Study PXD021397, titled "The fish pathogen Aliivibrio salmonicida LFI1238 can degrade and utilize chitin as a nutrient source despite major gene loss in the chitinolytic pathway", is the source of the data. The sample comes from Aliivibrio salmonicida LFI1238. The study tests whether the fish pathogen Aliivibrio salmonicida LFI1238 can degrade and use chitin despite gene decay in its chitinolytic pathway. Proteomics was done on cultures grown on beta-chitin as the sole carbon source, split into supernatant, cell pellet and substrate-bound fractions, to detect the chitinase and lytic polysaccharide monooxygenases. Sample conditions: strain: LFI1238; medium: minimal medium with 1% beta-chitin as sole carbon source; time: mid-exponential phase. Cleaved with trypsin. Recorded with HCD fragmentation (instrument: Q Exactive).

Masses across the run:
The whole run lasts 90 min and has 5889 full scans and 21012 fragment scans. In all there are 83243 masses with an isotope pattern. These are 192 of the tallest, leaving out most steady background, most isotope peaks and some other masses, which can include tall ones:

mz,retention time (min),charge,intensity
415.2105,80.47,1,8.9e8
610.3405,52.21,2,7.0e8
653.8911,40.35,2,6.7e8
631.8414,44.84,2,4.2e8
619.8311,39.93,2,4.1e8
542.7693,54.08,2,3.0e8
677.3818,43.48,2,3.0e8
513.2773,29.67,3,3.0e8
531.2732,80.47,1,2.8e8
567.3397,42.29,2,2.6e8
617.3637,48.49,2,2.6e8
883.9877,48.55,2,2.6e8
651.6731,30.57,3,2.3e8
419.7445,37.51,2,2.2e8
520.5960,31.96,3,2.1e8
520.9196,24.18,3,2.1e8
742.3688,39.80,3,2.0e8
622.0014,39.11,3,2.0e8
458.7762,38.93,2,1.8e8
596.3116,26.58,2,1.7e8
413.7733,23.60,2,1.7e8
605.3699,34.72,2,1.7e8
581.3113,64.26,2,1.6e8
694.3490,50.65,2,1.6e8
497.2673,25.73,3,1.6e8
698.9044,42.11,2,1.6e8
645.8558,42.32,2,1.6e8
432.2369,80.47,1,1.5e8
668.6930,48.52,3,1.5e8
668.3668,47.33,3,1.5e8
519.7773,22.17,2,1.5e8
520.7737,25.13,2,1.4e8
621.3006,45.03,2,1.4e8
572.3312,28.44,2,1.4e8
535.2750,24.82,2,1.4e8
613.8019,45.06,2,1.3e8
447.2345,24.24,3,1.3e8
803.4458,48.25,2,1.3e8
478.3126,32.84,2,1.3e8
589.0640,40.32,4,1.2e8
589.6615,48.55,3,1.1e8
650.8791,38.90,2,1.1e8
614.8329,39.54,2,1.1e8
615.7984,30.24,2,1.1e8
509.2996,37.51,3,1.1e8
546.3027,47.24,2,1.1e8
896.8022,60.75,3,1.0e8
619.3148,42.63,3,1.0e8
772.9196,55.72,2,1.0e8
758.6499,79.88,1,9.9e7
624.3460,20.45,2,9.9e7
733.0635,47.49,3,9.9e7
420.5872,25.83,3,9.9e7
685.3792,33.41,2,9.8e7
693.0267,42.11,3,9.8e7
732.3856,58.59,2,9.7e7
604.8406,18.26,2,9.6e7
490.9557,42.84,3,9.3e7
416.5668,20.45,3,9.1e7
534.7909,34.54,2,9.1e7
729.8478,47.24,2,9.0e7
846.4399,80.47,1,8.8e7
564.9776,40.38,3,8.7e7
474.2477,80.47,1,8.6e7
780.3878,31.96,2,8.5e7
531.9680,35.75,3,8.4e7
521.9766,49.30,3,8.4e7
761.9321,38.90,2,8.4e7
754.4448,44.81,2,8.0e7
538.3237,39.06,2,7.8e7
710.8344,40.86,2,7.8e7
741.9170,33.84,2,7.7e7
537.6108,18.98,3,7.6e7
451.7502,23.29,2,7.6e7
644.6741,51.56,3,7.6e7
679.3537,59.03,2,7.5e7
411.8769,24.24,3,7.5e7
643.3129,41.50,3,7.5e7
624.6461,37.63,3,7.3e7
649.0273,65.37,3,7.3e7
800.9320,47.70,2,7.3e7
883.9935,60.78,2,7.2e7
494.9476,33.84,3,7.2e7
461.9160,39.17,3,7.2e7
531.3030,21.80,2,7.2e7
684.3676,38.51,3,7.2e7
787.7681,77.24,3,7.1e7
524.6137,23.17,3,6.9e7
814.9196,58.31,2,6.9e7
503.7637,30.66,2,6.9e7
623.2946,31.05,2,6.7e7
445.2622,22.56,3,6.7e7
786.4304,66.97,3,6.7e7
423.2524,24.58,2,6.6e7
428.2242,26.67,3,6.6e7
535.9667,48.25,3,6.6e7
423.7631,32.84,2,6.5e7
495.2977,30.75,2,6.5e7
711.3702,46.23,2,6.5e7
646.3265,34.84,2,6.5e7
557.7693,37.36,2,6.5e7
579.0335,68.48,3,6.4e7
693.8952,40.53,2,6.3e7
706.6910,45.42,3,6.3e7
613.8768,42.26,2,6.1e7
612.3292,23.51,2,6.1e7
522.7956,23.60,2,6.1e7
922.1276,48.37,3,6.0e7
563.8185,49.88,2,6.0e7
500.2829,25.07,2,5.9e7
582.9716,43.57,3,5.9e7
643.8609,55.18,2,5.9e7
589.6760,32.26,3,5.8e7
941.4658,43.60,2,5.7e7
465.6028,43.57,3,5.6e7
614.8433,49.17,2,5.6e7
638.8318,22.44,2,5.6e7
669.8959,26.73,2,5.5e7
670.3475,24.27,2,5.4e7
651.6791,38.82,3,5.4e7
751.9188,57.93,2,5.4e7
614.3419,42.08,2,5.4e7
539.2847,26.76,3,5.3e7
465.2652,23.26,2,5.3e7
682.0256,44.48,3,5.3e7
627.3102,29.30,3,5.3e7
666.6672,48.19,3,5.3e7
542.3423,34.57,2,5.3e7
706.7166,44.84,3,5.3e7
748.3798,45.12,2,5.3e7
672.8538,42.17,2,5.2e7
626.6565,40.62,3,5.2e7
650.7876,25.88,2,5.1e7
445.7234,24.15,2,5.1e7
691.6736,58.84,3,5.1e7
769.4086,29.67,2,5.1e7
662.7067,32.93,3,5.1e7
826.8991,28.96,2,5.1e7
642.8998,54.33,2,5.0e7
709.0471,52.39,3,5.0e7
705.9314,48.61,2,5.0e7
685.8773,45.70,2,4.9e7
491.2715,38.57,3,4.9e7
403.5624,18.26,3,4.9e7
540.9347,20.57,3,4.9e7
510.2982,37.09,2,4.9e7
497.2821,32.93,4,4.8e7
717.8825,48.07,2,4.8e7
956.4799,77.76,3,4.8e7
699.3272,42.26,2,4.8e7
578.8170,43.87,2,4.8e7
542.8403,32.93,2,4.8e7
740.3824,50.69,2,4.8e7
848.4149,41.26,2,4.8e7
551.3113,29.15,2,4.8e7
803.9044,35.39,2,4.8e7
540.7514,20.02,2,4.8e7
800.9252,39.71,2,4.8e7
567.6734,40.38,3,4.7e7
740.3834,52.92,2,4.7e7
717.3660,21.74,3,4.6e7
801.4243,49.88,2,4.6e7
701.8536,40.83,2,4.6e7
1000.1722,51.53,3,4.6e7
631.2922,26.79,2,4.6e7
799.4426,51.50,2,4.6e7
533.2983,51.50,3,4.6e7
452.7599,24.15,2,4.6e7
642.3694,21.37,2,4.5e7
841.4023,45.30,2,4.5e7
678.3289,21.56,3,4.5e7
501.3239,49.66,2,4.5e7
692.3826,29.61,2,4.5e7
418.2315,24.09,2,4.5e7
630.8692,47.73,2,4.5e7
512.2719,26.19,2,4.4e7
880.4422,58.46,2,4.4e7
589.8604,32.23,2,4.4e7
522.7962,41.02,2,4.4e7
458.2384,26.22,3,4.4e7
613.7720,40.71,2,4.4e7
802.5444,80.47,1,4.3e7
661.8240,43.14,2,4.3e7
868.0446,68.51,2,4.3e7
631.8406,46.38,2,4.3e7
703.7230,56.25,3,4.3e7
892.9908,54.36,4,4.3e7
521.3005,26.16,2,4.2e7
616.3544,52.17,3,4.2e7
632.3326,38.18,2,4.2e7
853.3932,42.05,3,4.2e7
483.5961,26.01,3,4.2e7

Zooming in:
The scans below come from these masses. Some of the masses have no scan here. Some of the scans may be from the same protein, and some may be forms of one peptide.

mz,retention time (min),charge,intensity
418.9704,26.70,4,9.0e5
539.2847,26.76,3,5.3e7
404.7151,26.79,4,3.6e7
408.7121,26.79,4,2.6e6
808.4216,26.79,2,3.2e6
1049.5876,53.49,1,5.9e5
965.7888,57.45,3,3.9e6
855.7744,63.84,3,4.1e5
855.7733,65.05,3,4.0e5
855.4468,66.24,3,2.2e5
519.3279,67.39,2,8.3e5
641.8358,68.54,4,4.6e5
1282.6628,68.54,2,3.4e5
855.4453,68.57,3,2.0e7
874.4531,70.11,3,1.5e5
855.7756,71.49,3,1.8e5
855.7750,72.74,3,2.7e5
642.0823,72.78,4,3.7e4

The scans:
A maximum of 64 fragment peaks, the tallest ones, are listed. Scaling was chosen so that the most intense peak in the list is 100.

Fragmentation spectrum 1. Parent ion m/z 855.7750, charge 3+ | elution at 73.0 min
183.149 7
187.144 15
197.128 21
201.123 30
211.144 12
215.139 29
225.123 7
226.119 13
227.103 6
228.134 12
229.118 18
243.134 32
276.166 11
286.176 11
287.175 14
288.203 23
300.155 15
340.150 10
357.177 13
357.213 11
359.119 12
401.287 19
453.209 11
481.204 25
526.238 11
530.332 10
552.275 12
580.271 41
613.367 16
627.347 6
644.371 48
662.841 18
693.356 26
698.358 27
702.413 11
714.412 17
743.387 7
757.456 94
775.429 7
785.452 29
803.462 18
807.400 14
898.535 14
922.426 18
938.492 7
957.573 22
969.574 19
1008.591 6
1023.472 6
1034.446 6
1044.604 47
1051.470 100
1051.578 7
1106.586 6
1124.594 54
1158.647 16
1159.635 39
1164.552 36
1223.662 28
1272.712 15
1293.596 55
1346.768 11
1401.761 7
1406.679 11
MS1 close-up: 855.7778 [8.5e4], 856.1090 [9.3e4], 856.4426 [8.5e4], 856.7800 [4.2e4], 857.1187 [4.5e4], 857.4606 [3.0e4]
Rank 1: DIDHVINDEIELN(deam)STVLNELIR
Estimated confidence: very strong, 98%
From: Exported protein, putative phage protein (VSAL_I1922, B6EGM7)
Annotated peaks: a2 201.123 | internal EI-CO 215.139 | internal EI-H2O 225.123 | internal IN 228.134 | b2 229.118 | internal EI 243.134 | y2 288.203 | internal LNE 357.177 | internal NDE 359.119 | y3 401.287 | a4 453.209 | b4 481.204 | b9^2 526.238 | y4 530.332 | a5 552.275 | b5 580.271 | y5-NH3 627.347 | y5 644.371 | b6 693.356 | y6 757.456 | b7 807.400 | b8 922.426 | y8 957.573 | a9 1023.472 | b9-NH3 1034.446 | y9 1044.604 | b9 1051.470 | y10 1159.635 | b10 1164.552 | y11 1272.712 | b11 1293.596 | y12 1401.761 | b12 1406.679

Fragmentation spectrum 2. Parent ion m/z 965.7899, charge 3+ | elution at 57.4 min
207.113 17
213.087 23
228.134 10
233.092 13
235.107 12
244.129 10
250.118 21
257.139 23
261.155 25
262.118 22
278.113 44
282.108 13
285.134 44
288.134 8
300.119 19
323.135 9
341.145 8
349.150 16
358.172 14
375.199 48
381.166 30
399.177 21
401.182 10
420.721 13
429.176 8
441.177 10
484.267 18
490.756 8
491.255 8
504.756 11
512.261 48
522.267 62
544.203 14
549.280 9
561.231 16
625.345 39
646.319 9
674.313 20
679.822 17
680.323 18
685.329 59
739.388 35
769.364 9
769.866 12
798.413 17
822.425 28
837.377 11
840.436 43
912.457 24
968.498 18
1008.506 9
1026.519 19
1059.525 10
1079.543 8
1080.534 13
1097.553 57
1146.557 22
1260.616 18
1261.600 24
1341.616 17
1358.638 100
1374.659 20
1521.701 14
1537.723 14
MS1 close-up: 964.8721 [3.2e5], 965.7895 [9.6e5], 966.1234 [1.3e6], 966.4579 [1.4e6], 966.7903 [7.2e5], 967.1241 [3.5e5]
Rank 1: HFNILNTWAYNYPDSFNLYFNNK
Estimated confidence: very strong, 99%
From: Exported protein, putative phage protein (VSAL_I1922, B6EGM7)
Annotated peaks: internal AY-CO 207.113 | internal PD 213.087 | internal NI 228.134 | internal AY 235.107 | y2-NH3 244.129 | internal YN-CO 250.118 | a2 257.139 | y2 261.155 | internal FN 262.118 | internal YN 278.113 | internal PDS-H2O 282.108 | b2 285.134 | internal TW 288.134 | internal PDS 300.119 | internal AYN 349.150 | y3-NH3 358.172 | y3 375.199 | b3-H2O 381.166 | b3 399.177 | b7^2 420.721 | internal YNY 441.177 | a4 484.267 | b8-H2O^2 504.756 | b4 512.261 | y4 522.267 | b9^2 549.280 | internal PDSFN 561.231 | b5 625.345 | internal PDSFNL 674.313 | y11^2 679.822 | y11^2 M+1 680.323 | y5 685.329 | b6 739.388 | b12^2 769.364 | b12^2 M+1 769.866 | y6 798.413 | b7-H2O 822.425 | b7 840.436 | y7 912.457 | b8-H2O 1008.506 | b8 1026.519 | y8 1059.525 | b9-H2O 1079.543 | b9-NH3 1080.534 | b9 1097.553 | y9 1146.557 | b10 1260.616 | y11-NH3 1341.616 | y11 1358.638 | b11 1374.659 | y12 1521.701 | b12 1537.723

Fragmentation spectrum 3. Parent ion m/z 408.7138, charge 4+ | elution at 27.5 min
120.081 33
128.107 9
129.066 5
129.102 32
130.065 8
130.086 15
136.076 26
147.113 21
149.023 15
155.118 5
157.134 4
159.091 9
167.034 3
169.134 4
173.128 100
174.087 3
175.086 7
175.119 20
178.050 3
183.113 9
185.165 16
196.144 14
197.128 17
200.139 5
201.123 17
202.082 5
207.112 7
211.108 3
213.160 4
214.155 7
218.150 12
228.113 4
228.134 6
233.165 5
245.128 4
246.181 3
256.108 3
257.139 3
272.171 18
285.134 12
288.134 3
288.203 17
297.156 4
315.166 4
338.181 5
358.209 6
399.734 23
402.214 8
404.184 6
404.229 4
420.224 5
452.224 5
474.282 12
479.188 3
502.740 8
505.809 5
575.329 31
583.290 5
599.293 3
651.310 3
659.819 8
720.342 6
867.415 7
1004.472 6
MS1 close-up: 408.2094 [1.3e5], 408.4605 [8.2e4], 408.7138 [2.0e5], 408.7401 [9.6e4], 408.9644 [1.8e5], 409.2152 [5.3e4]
Rank 1: TVINSIHFHYW(ox)AK
Estimated confidence: moderate, 75%
From: Exported protein, putative phage protein (VSAL_I1922, B6EGM7), if the peptide is right
Annotated peaks: Imm-F 120.081 | y1-H2O 129.102 | y1-NH3 130.086 | Imm-Y 136.076 | y1 147.113 | Imm-W 159.091 | a2 173.128 | internal NS-CO 174.087 | b2-H2O 183.113 | internal VI-CO 185.165 | y2-H2O 200.139 | b2 201.123 | internal NS 202.082 | internal VI 213.160 | y2 218.150 | internal IN 228.134 | internal HF-CO 257.139 | internal HF 285.134 | internal INS-H2O 297.156 | internal INS 315.166 | internal SIH 338.181 | y3-H2O 402.214 | y3 420.224 | internal NSIH 452.224 | y7^2 502.740 | y4 583.290 | y10-NH3^2 651.310 | y10^2 659.819 | y5 720.342 | y6 867.415 | y7 1004.472

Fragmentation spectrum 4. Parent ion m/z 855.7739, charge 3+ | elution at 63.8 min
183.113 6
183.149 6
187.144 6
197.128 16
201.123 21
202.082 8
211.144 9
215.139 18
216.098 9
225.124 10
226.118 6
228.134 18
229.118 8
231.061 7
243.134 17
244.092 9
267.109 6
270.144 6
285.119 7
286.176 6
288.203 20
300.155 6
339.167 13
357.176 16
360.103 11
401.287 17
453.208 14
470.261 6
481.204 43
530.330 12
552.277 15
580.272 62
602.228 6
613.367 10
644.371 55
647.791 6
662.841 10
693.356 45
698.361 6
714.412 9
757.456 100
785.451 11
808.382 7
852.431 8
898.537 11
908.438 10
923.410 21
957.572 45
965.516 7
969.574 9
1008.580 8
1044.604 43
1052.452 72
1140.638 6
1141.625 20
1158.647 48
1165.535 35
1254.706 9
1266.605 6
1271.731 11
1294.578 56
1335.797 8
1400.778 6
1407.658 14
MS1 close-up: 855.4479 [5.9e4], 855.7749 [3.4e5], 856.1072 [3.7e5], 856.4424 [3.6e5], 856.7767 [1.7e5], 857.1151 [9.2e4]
Same precursor as scan 1, but 9 min earlier. A modification may sit on another residue here, which would move the fragments between the two sites. The peaks in common include that scan's b6, y2, y3, y4, y5, y6, y8 and y9.
Rank 1: DIDHVIN(deam)DEIELNSTVLNELIR
Estimated confidence: very strong, 99%
From: Exported protein, putative phage protein (VSAL_I1922, B6EGM7)
Annotated peaks: a2 201.123 | internal NS 202.082 | internal EI-CO 215.139 | internal NE-CO 216.098 | internal EI-H2O 225.124 | internal LN 228.134 | b2 229.118 | internal N(deam)D 231.061 | internal EI 243.134 | internal NE 244.092 | y2 288.203 | internal ELN-H2O 339.167 | internal ELN 357.176 | internal N(deam)DE 360.103 | y3 401.287 | a4 453.208 | internal IELN 470.261 | b4 481.204 | y4 530.330 | a5 552.277 | b5 580.272 | y5 644.371 | b11^2 647.791 | b6 693.356 | y6 757.456 | b7 808.382 | b8 923.410 | y8 957.572 | y9 1044.604 | b9 1052.452 | y10-H2O 1140.638 | y10-NH3 1141.625 | y10 1158.647 | b10 1165.535 | y11-NH3 1254.706 | y11 1271.731 | b11 1294.578 | y12 1400.778 | b12 1407.658

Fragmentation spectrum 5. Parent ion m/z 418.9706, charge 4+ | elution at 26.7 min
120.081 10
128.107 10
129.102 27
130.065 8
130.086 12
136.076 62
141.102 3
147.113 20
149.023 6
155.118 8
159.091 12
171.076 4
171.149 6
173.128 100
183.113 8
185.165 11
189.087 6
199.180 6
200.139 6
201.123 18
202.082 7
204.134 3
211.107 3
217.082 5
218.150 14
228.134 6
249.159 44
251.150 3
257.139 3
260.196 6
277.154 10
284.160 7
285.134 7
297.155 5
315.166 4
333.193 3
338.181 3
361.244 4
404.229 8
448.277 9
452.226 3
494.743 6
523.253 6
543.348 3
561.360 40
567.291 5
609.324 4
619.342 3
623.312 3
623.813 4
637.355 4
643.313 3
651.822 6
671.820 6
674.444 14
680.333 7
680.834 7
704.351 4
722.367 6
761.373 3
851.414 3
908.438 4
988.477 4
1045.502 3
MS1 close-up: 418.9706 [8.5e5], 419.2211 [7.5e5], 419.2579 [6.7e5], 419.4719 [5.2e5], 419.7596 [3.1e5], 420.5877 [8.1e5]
Rank 1: TVINSIHFH(cam)YWAK
Estimated confidence: weak, 50%
Next best: TVINSIH(cam)FHYWAK (very weak, 20%)
Too few site-determining ions to place the modification firmly.
From: Exported protein, putative phage protein (VSAL_I1922, B6EGM7), if the peptide is right
Annotated peaks, assuming the first: Imm-F 120.081 | y1-H2O 129.102 | y1-NH3 130.086 | Imm-Y 136.076 | y1 147.113 | Imm-W 159.091 | a2 173.128 | b2-H2O 183.113 | y2-H2O 200.139 | b2 201.123 | internal NS 202.082 | y2 218.150 | internal IN 228.134 | internal IH 251.150 | internal HF-CO 257.139 | internal HF 285.134 | internal INS-H2O 297.155 | internal INS 315.166 | internal SIH 338.181 | y3 404.229 | internal NSIH 452.226 | y7^2 523.253 | y4 567.291 | y9^2 623.312 | y9^2 M+1 623.813 | y10-NH3^2 671.820 | y10^2 680.333 | y10^2 M+1 680.834 | y5 761.373 | y6 908.438 | y7 1045.502

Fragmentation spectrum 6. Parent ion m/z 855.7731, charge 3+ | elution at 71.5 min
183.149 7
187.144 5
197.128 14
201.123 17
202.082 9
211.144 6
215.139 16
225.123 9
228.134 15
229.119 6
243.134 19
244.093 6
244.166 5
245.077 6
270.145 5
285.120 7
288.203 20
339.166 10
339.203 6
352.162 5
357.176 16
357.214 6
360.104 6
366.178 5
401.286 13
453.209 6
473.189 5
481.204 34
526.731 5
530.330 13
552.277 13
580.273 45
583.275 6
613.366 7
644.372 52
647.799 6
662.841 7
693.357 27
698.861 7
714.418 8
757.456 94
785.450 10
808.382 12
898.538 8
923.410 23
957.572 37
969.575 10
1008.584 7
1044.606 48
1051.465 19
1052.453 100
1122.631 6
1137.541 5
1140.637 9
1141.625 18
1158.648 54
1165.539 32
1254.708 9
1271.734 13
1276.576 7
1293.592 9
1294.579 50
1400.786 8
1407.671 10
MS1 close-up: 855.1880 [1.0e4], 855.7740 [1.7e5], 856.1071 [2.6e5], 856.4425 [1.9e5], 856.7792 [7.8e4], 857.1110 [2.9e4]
The same precursor as scan 4, but 8 min later. Shared peaks include that scan's y4, y5, y6, y8, y9, y10, y11 and y12.
Rank 1: DIDHVIN(deam)DEIELNSTVLNELIR
Estimated confidence: very strong, 99%
From: Exported protein, putative phage protein (VSAL_I1922, B6EGM7)
Annotated peaks: a2 201.123 | internal NS 202.082 | internal EI-CO 215.139 | internal EI-H2O 225.123 | internal LN 228.134 | b2 229.119 | internal EI 243.134 | internal NE 244.093 | internal DE 245.077 | y2 288.203 | internal ELN-H2O 339.166 | internal DHV 352.162 | internal ELN 357.176 | internal N(deam)DE 360.104 | internal IDH 366.178 | y3 401.286 | b8-H2O^2 453.209 | internal IN(deam)DE 473.189 | b4 481.204 | b9^2 526.731 | y4 530.330 | a5 552.277 | b5 580.273 | b10^2 583.275 | y5 644.372 | b11^2 647.799 | b6 693.357 | y6 757.456 | b7 808.382 | b8 923.410 | y8 957.572 | y9 1044.606 | b9 1052.453 | a10 1137.541 | y10-H2O 1140.637 | y10-NH3 1141.625 | y10 1158.648 | b10 1165.539 | y11-NH3 1254.708 | y11 1271.734 | b11-H2O 1276.576 | b11 1294.579 | y12 1400.786 | b12 1407.671

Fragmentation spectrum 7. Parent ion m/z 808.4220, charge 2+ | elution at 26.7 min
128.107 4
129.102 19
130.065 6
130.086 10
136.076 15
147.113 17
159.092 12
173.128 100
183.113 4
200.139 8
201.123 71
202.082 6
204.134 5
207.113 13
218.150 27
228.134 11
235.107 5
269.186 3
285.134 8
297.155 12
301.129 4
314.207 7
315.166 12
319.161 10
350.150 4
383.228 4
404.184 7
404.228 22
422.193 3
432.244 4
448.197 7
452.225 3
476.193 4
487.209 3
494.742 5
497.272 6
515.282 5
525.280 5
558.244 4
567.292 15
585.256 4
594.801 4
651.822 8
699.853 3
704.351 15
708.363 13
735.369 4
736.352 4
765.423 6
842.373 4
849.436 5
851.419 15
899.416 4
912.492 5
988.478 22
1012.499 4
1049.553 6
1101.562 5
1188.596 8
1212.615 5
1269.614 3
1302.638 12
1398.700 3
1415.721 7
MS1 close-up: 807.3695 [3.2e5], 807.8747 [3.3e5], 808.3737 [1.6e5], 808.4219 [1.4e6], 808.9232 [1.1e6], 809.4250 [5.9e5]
Rank 1: TVINSIHFHYWAK
Estimated confidence: very strong, 99%
From: Exported protein, putative phage protein (VSAL_I1922, B6EGM7)
Annotated peaks: y1-H2O 129.102 | y1-NH3 130.086 | Imm-Y 136.076 | y1 147.113 | Imm-W 159.092 | a2 173.128 | b2-H2O 183.113 | y2-H2O 200.139 | b2 201.123 | internal NS 202.082 | y2 218.150 | internal IN 228.134 | internal HF 285.134 | internal INS-H2O 297.155 | internal HY 301.129 | b3 314.207 | internal INS 315.166 | internal YW 350.150 | y3 404.228 | internal HFH 422.193 | internal FHY 448.197 | internal NSIH 452.225 | internal HYW 487.209 | y7^2 494.742 | b5-H2O 497.272 | b5 515.282 | b9^2 525.280 | internal HYWA 558.244 | y4 567.292 | internal HFHY 585.256 | y9^2 594.801 | y10^2 651.822 | b11^2 699.853 | y5 704.351 | y11^2 708.363 | b12^2 735.369 | b7 765.423 | y6 851.419 | b8 912.492 | y7 988.478 | b9 1049.553 | y8 1101.562 | y9 1188.596 | b10 1212.615 | y10 1302.638 | b11 1398.700 | y11 1415.721

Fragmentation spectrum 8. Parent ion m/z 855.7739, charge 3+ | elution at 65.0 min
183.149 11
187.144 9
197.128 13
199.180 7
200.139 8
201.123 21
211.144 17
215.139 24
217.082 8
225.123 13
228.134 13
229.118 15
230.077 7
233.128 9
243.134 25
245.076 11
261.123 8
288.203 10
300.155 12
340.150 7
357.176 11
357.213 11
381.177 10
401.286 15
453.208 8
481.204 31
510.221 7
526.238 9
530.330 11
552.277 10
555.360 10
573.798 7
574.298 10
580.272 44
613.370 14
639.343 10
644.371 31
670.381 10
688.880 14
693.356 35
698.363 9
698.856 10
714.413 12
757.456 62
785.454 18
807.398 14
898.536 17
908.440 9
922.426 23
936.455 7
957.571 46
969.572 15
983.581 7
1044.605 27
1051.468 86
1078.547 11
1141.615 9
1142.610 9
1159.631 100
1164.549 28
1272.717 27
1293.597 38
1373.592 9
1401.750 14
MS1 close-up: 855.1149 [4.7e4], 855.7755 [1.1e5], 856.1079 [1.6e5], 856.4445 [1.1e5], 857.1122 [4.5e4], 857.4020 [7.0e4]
Same precursor as scan 4. A modification may sit on another residue here, which would move the fragments between the two sites. Recurring here: that scan's b6, y2, y3, y4, y5, y6, y8 and y9.
Rank 1: DIDHVINDEIELN(deam)STVLNELIR
Estimated confidence: very strong, 99%
From: Exported protein, putative phage protein (VSAL_I1922, B6EGM7)
Annotated peaks: internal IN-CO 200.139 | a2 201.123 | internal EI-CO 215.139 | internal DE-CO 217.082 | internal EI-H2O 225.123 | internal IN 228.134 | b2 229.118 | internal ND 230.077 | internal EI 243.134 | internal DE 245.076 | y2 288.203 | internal LNE 357.176 | y3 401.286 | b8-NH3^2 453.208 | b4 481.204 | b9^2 526.238 | y4 530.330 | a5 552.277 | b5 580.272 | y5 644.371 | b6 693.356 | y6 757.456 | b7 807.398 | b8 922.426 | y8 957.571 | y9 1044.605 | b9 1051.468 | y10-H2O 1141.615 | y10-NH3 1142.610 | y10 1159.631 | b10 1164.549 | y11 1272.717 | b11 1293.597 | y12 1401.750

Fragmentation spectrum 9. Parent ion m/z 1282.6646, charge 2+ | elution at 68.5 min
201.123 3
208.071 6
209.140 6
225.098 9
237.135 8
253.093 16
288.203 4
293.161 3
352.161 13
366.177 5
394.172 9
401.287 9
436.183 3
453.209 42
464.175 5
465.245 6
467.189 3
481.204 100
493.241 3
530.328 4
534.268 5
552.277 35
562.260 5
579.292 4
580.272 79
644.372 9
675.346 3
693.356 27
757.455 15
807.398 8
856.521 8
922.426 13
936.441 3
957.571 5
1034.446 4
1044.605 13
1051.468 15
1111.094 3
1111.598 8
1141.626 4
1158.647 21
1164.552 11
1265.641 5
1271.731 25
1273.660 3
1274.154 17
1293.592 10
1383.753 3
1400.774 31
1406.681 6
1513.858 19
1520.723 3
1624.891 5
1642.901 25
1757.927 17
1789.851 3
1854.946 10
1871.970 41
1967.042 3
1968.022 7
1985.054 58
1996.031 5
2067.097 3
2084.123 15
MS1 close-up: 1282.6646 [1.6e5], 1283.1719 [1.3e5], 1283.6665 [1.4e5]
Relative to scan 6, the neutral mass is about 0.98 Da lighter. Shared peaks include scan 6's y4, y5, y6, y8, y9, y10, y11 and y12. Moved by the same mass: scan 6's b7 to 807.398, b8 to 922.426, b9 to 1051.468, b10 to 1164.552, b11 to 1293.592.
Rank 1: DIDHVINDEIELNSTVLNELIR
Estimated confidence: very strong, 99%
From: Exported protein, putative phage protein (VSAL_I1922, B6EGM7)
Annotated peaks: a2 201.123 | internal HV-CO 209.140 | internal DH-CO 225.098 | internal HV 237.135 | internal DH 253.093 | y2 288.203 | internal DHV 352.161 | internal IDH 366.177 | y3 401.287 | a4 453.209 | internal IDHV 465.245 | b4 481.204 | y4 530.328 | a5 552.277 | b5-H2O 562.260 | b5 580.272 | y5 644.372 | b6-H2O 675.346 | b6 693.356 | y6 757.455 | b7 807.398 | y7 856.521 | b8 922.426 | y8 957.571 | b9-NH3 1034.446 | y9 1044.605 | b9 1051.468 | y19^2 1111.094 | y10-NH3 1141.626 | y10 1158.647 | b10 1164.552 | y11 1271.731 | precursor-H2O^2 1273.660 | precursor-NH3^2 1274.154 | b11 1293.592 | y12-NH3 1383.753 | y12 1400.774 | b12 1406.681 | y13 1513.858 | b13 1520.723 | y14-H2O 1624.891 | y14 1642.901 | y15 1757.927 | b16-H2O 1789.851 | y16-NH3 1854.946 | y16 1871.970 | y17-H2O 1967.042 | y17-NH3 1968.022 | y17 1985.054 | y18-NH3 2067.097 | y18 2084.123

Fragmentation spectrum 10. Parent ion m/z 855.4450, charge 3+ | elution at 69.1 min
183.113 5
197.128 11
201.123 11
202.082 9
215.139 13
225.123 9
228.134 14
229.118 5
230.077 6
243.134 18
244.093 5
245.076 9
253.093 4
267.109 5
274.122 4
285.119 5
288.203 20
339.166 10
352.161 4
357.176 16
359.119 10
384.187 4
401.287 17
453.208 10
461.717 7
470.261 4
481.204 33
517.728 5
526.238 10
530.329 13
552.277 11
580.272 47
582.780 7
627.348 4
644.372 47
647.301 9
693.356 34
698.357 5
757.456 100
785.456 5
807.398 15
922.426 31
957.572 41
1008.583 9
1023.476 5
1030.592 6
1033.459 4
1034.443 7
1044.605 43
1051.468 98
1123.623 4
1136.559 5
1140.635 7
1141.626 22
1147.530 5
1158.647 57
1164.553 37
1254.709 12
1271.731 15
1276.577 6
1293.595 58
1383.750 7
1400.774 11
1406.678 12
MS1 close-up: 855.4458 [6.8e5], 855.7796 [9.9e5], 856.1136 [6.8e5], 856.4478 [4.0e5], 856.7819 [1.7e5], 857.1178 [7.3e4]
Same neutral mass as scan 9, in a different charge state. Recurring here: that scan's y4, y5, y6, y8, y9, y10, y11 and y12.
Rank 1: DIDHVINDEIELNSTVLNELIR
Estimated confidence: very strong, 99%
From: Exported protein, putative phage protein (VSAL_I1922, B6EGM7)
Annotated peaks: a2 201.123 | internal NS 202.082 | internal EI-CO 215.139 | internal EI-H2O 225.123 | internal IN 228.134 | b2 229.118 | internal ND 230.077 | internal EI 243.134 | internal NE 244.093 | internal DE 245.076 | internal DH 253.093 | y2 288.203 | internal ELN-H2O 339.166 | internal DHV 352.161 | internal ELN 357.176 | internal NDE 359.119 | y3 401.287 | b8-NH3^2 453.208 | b8^2 461.717 | internal IELN 470.261 | b4 481.204 | b9-NH3^2 517.728 | b9^2 526.238 | y4 530.329 | a5 552.277 | b5 580.272 | b10^2 582.780 | y5-NH3 627.348 | y5 644.372 | b11^2 647.301 | b6 693.356 | y6 757.456 | b7 807.398 | b8 922.426 | y8 957.572 | a9 1023.476 | b9-H2O 1033.459 | b9-NH3 1034.443 | y9 1044.605 | b9 1051.468 | a10 1136.559 | y10-H2O 1140.635 | y10-NH3 1141.626 | b10-NH3 1147.530 | y10 1158.647 | b10 1164.553 | y11-NH3 1254.709 | y11 1271.731 | b11-NH3 1276.577 | b11 1293.595 | y12-NH3 1383.750 | y12 1400.774 | b12 1406.678

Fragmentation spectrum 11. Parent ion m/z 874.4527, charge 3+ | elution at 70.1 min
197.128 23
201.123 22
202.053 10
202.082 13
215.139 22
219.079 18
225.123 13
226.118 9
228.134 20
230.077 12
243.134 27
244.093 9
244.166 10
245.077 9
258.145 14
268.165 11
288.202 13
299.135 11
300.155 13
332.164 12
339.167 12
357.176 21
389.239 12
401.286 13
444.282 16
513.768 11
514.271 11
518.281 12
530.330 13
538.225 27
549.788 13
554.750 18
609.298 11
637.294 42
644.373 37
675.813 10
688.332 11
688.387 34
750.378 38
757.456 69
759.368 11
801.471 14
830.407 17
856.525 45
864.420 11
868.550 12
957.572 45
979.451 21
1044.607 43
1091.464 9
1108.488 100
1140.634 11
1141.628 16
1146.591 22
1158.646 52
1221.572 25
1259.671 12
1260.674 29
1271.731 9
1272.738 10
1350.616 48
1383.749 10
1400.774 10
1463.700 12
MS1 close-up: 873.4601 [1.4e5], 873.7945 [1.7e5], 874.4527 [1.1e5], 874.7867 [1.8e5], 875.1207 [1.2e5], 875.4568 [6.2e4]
Rank 1: DIDH(cam)VINDEIELNSTVLNELIR
Estimated confidence: weak, 50%
Next best: (cam)-DIDHVINDEIELNSTVLNELIR (very weak, 10%); DID(cam)HVINDEIELNSTVLNELIR (very weak, 5%); D(cam)IDHVINDEIELNSTVLNELIR (very weak, 5%)
Too few site-determining ions to place the modification firmly.
From: Exported protein, putative phage protein (VSAL_I1922, B6EGM7), if the peptide is right
Annotated peaks, assuming the first: a2 201.123 | internal NS 202.082 | internal EI-CO 215.139 | internal EI-H2O 225.123 | internal IN 228.134 | internal ND 230.077 | internal EI 243.134 | internal NE 244.093 | internal DE 245.077 | y2 288.202 | internal ELN-H2O 339.167 | internal ELN 357.176 | y3 401.286 | y4 530.330 | b4 538.225 | b9^2 554.750 | a5 609.298 | b5 637.294 | y5 644.373 | b11^2 675.813 | b6 750.378 | y6 757.456 | y7 856.525 | b7 864.420 | y8 957.572 | b8 979.451 | y9 1044.607 | b9-NH3 1091.464 | b9 1108.488 | y10-H2O 1140.634 | y10-NH3 1141.628 | y10 1158.646 | b10 1221.572 | y11 1271.731 | y11 M+1 1272.738 | b11 1350.616 | y12-NH3 1383.749 | y12 1400.774 | b12 1463.700

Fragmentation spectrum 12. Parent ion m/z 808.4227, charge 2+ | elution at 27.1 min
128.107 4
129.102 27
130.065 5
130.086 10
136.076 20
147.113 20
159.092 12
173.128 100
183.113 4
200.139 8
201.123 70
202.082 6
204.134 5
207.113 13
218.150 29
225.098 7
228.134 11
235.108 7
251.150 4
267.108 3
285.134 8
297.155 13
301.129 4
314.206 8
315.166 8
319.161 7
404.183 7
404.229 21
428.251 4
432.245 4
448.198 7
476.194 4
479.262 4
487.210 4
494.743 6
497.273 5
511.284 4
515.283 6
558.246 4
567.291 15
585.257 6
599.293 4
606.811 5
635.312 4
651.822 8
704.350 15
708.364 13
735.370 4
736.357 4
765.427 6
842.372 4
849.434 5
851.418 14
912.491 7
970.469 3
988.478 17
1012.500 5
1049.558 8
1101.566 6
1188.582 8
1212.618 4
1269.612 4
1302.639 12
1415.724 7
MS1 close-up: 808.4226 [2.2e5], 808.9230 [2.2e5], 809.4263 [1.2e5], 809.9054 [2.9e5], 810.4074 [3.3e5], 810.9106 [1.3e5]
The same precursor as scan 7 and at about the same time. The peaks in common include that scan's y6, y7, y7^2, y8, y10, y10^2, y11 and y11^2.
Rank 1: TVINSIHFHYWAK
Estimated confidence: very strong, 99%
From: Exported protein, putative phage protein (VSAL_I1922, B6EGM7)
Annotated peaks: y1-H2O 129.102 | y1-NH3 130.086 | Imm-Y 136.076 | y1 147.113 | Imm-W 159.092 | a2 173.128 | b2-H2O 183.113 | y2-H2O 200.139 | b2 201.123 | internal NS 202.082 | y2 218.150 | internal IN 228.134 | internal IH 251.150 | internal HF 285.134 | internal INS-H2O 297.155 | internal HY 301.129 | b3 314.206 | internal INS 315.166 | y3 404.229 | b4 428.251 | internal FHY 448.198 | internal HYW 487.210 | y7^2 494.743 | b5-H2O 497.273 | b5 515.283 | internal HYWA 558.246 | y4 567.291 | internal HFHY 585.257 | b10^2 606.811 | y10^2 651.822 | y5 704.350 | y11^2 708.364 | b12^2 735.370 | b7 765.427 | y6 851.418 | b8 912.491 | y7 988.478 | b9 1049.558 | y8 1101.566 | b10 1212.618 | y10 1302.639 | y11 1415.724

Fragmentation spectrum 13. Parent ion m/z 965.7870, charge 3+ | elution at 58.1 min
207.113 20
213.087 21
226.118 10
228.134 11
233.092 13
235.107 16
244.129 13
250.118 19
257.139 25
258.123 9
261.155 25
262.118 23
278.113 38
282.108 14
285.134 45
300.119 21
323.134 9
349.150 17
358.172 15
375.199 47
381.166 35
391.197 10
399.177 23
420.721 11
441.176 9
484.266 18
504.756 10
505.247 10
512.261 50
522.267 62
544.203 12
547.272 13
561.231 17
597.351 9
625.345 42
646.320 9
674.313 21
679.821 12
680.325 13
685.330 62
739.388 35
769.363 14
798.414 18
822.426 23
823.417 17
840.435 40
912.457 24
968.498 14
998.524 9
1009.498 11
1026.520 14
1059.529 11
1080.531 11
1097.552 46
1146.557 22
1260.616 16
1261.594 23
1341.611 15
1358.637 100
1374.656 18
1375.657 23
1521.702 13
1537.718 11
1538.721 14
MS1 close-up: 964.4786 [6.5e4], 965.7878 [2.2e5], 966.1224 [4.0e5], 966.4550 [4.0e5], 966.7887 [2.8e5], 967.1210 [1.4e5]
The same precursor as scan 2. Recurring here: scan 2's y5, y6, y7, y8, y9, y11, y11^2 and y12.
Rank 1: HFNILNTWAYNYPDSFNLYFNNK
Estimated confidence: very strong, 99%
From: Exported protein, putative phage protein (VSAL_I1922, B6EGM7)
Annotated peaks: internal AY-CO 207.113 | internal PD 213.087 | internal NI 228.134 | internal AY 235.107 | y2-NH3 244.129 | internal YN-CO 250.118 | a2 257.139 | internal WA 258.123 | y2 261.155 | internal FN 262.118 | internal YN 278.113 | internal PDS-H2O 282.108 | b2 285.134 | internal PDS 300.119 | internal AYN 349.150 | y3-NH3 358.172 | y3 375.199 | b3-H2O 381.166 | y6-NH3^2 391.197 | b3 399.177 | b7^2 420.721 | internal YNY 441.176 | a4 484.266 | b8-H2O^2 504.756 | b4 512.261 | y4 522.267 | internal PDSFN 561.231 | a5 597.351 | b5 625.345 | internal PDSFNL 674.313 | y11^2 679.821 | y11^2 M+1 680.325 | y5 685.330 | b6 739.388 | b12^2 769.363 | y6 798.414 | b7-H2O 822.426 | b7 840.435 | y7 912.457 | a8 998.524 | b8 1026.520 | y8 1059.529 | b9-NH3 1080.531 | b9 1097.552 | y9 1146.557 | b10 1260.616 | y10 1261.594 | y11-NH3 1341.611 | y11 1358.637 | b11 1374.656 | b11 M+1 1375.657 | y12 1521.702 | b12 1537.718 | b12 M+1 1538.721

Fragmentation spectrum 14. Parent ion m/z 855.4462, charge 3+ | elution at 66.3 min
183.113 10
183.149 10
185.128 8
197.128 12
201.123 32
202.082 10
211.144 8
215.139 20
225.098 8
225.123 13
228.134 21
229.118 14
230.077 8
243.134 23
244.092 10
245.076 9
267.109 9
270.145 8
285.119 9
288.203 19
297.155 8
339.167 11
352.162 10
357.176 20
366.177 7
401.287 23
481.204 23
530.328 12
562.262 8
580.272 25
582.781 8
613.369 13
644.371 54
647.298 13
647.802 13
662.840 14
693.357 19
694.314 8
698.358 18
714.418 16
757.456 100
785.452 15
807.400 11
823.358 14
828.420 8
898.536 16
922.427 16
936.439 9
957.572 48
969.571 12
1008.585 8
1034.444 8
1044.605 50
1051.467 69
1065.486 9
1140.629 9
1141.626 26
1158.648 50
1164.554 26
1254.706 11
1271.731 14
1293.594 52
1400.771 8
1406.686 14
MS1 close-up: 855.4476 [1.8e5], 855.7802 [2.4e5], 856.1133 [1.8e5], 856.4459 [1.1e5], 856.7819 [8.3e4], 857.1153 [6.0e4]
The same neutral mass as scan 9, in a different charge state, but 2 min earlier. Recurring here: scan 9's y4, y5, y6, y8, y9, y10, y11 and y12.
Rank 1: DIDHVINDEIELNSTVLNELIR
Estimated confidence: very strong, 99%
From: Exported protein, putative phage protein (VSAL_I1922, B6EGM7)
Annotated peaks: a2 201.123 | internal NS 202.082 | internal EI-CO 215.139 | internal EI-H2O 225.123 | internal IN 228.134 | b2 229.118 | internal ND 230.077 | internal EI 243.134 | internal NE 244.092 | internal DE 245.076 | y2 288.203 | internal ELN-H2O 339.167 | internal DHV 352.162 | internal ELN 357.176 | internal IDH 366.177 | y3 401.287 | b4 481.204 | y4 530.328 | b5-H2O 562.262 | b5 580.272 | b10^2 582.781 | y5 644.371 | b11^2 647.298 | b11^2 M+1 647.802 | b6 693.357 | y6 757.456 | b7 807.400 | b8 922.427 | y8 957.572 | b9-NH3 1034.444 | y9 1044.605 | b9 1051.467 | y10-H2O 1140.629 | y10-NH3 1141.626 | y10 1158.648 | b10 1164.554 | y11-NH3 1254.706 | y11 1271.731 | b11 1293.594 | y12 1400.771 | b12 1406.686

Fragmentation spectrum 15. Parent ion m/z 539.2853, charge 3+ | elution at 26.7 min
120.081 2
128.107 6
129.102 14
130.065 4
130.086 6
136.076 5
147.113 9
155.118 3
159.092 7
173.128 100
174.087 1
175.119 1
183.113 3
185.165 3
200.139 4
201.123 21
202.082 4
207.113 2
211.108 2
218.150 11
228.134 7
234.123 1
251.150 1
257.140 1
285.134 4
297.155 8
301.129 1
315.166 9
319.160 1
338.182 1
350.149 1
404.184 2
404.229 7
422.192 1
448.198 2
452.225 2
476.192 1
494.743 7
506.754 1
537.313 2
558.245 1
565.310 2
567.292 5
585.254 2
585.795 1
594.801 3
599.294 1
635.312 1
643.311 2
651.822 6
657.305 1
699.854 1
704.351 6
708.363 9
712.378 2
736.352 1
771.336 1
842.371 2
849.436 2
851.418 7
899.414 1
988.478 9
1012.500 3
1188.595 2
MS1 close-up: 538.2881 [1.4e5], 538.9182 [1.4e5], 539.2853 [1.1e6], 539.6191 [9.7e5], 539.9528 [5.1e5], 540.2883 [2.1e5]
Same neutral mass as scan 12, in a different charge state and at about the same time. Recurring here: scan 12's y3, y4, y5, y6, y7, y7^2, y10^2 and y11^2.
Rank 1: TVINSIHFHYWAK
Estimated confidence: very strong, 99%
From: Exported protein, putative phage protein (VSAL_I1922, B6EGM7)
Annotated peaks: Imm-F 120.081 | y1-H2O 129.102 | y1-NH3 130.086 | Imm-Y 136.076 | y1 147.113 | Imm-W 159.092 | a2 173.128 | internal NS-CO 174.087 | b2-H2O 183.113 | y2-H2O 200.139 | b2 201.123 | internal NS 202.082 | y2 218.150 | internal IN 228.134 | internal IH 251.150 | internal HF-CO 257.140 | internal HF 285.134 | internal INS-H2O 297.155 | internal HY 301.129 | internal INS 315.166 | internal SIH 338.182 | internal YW 350.149 | y3 404.229 | internal HFH 422.192 | internal FHY 448.198 | internal NSIH 452.225 | y7^2 494.743 | internal HYWA 558.245 | y4 567.292 | internal HFHY 585.254 | y9-H2O^2 585.795 | y9^2 594.801 | y10-NH3^2 643.311 | y10^2 651.822 | b11^2 699.854 | y5 704.351 | y11^2 708.363 | y6 851.418 | y7 988.478 | y9 1188.595

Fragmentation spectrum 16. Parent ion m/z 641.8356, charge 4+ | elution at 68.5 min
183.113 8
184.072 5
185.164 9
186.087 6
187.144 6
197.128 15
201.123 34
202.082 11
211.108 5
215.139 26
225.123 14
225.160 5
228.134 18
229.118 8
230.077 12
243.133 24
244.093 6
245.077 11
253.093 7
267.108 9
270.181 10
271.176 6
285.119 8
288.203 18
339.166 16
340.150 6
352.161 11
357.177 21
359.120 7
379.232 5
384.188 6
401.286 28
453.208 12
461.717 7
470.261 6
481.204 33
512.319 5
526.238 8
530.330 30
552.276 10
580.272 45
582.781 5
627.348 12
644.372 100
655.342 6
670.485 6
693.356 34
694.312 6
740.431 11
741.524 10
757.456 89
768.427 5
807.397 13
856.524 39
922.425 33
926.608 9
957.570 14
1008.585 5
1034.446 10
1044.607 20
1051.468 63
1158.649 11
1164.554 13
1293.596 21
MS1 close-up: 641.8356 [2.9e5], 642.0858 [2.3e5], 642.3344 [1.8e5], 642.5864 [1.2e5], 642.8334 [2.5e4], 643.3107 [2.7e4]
The same neutral mass as scan 10, in a different charge state. Recurring here: that scan's y2, y3, y4, y5, y6, y8, y9 and y10.
Rank 1: DIDHVINDEIELNSTVLNELIR
Estimated confidence: very strong, 99%
From: Exported protein, putative phage protein (VSAL_I1922, B6EGM7)
Annotated peaks: internal NS-H2O 184.072 | a2 201.123 | internal NS 202.082 | b2-H2O 211.108 | internal EI-CO 215.139 | internal EI-H2O 225.123 | internal IN 228.134 | b2 229.118 | internal ND 230.077 | internal EI 243.133 | internal NE 244.093 | internal DE 245.077 | internal DH 253.093 | y2-NH3 271.176 | y2 288.203 | internal ELN-H2O 339.166 | internal DHV 352.161 | internal ELN 357.177 | internal NDE 359.120 | y6^2 379.232 | y3 401.286 | b8-NH3^2 453.208 | b8^2 461.717 | internal IELN 470.261 | b4 481.204 | y4-H2O 512.319 | b9^2 526.238 | y4 530.330 | a5 552.276 | b5 580.272 | b10^2 582.781 | y5-NH3 627.348 | y5 644.372 | b6 693.356 | y6-NH3 740.431 | y6 757.456 | b7 807.397 | y7 856.524 | b8 922.425 | y8 957.570 | b9-NH3 1034.446 | y9 1044.607 | b9 1051.468 | y10 1158.649 | b10 1164.554 | b11 1293.596

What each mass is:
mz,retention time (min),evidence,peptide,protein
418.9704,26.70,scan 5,TVINSIHFH(cam)YWAK (uncertain),"Exported protein, putative phage protein (B6EGM7), if the peptide is right"
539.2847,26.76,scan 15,TVINSIHFHYWAK,"Exported protein, putative phage protein (B6EGM7)"
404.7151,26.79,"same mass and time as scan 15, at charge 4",TVINSIHFHYWAK,"Exported protein, putative phage protein (B6EGM7)"
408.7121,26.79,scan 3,TVINSIHFHYW(ox)AK (uncertain),"Exported protein, putative phage protein (B6EGM7), if the peptide is right"
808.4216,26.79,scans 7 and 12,TVINSIHFHYWAK,"Exported protein, putative phage protein (B6EGM7)"
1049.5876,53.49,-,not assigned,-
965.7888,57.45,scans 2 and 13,HFNILNTWAYNYPDSFNLYFNNK,"Exported protein, putative phage protein (B6EGM7)"
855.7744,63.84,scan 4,DIDHVIN(deam)DEIELNSTVLNELIR,"Exported protein, putative phage protein (B6EGM7)"
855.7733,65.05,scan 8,DIDHVINDEIELN(deam)STVLNELIR,"Exported protein, putative phage protein (B6EGM7)"
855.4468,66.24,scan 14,DIDHVINDEIELNSTVLNELIR,"Exported protein, putative phage protein (B6EGM7)"
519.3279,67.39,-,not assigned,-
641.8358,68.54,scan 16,DIDHVINDEIELNSTVLNELIR,"Exported protein, putative phage protein (B6EGM7)"
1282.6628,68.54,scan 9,DIDHVINDEIELNSTVLNELIR,"Exported protein, putative phage protein (B6EGM7)"
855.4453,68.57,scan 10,DIDHVINDEIELNSTVLNELIR,"Exported protein, putative phage protein (B6EGM7)"
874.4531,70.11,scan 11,DIDH(cam)VINDEIELNSTVLNELIR (only a guess),"Exported protein, putative phage protein (B6EGM7), if the peptide is right"
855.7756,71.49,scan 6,DIDHVIN(deam)DEIELNSTVLNELIR,"Exported protein, putative phage protein (B6EGM7)"
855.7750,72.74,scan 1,DIDHVINDEIELN(deam)STVLNELIR,"Exported protein, putative phage protein (B6EGM7)"
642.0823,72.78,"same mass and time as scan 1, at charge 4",DIDHVINDEIELN(deam)STVLNELIR,"Exported protein, putative phage protein (B6EGM7)"

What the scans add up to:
- Scans 1, 2, 4, 6, 7, 8, 9, 10, 12, 13, 14, 15 and 16: 3 peptides of Exported protein, putative phage protein (VSAL_I1922, B6EGM7). These scans cover residues 101-145 and 161-173 of its 741 residues. Scans 3, 5 and 11 may belong here too.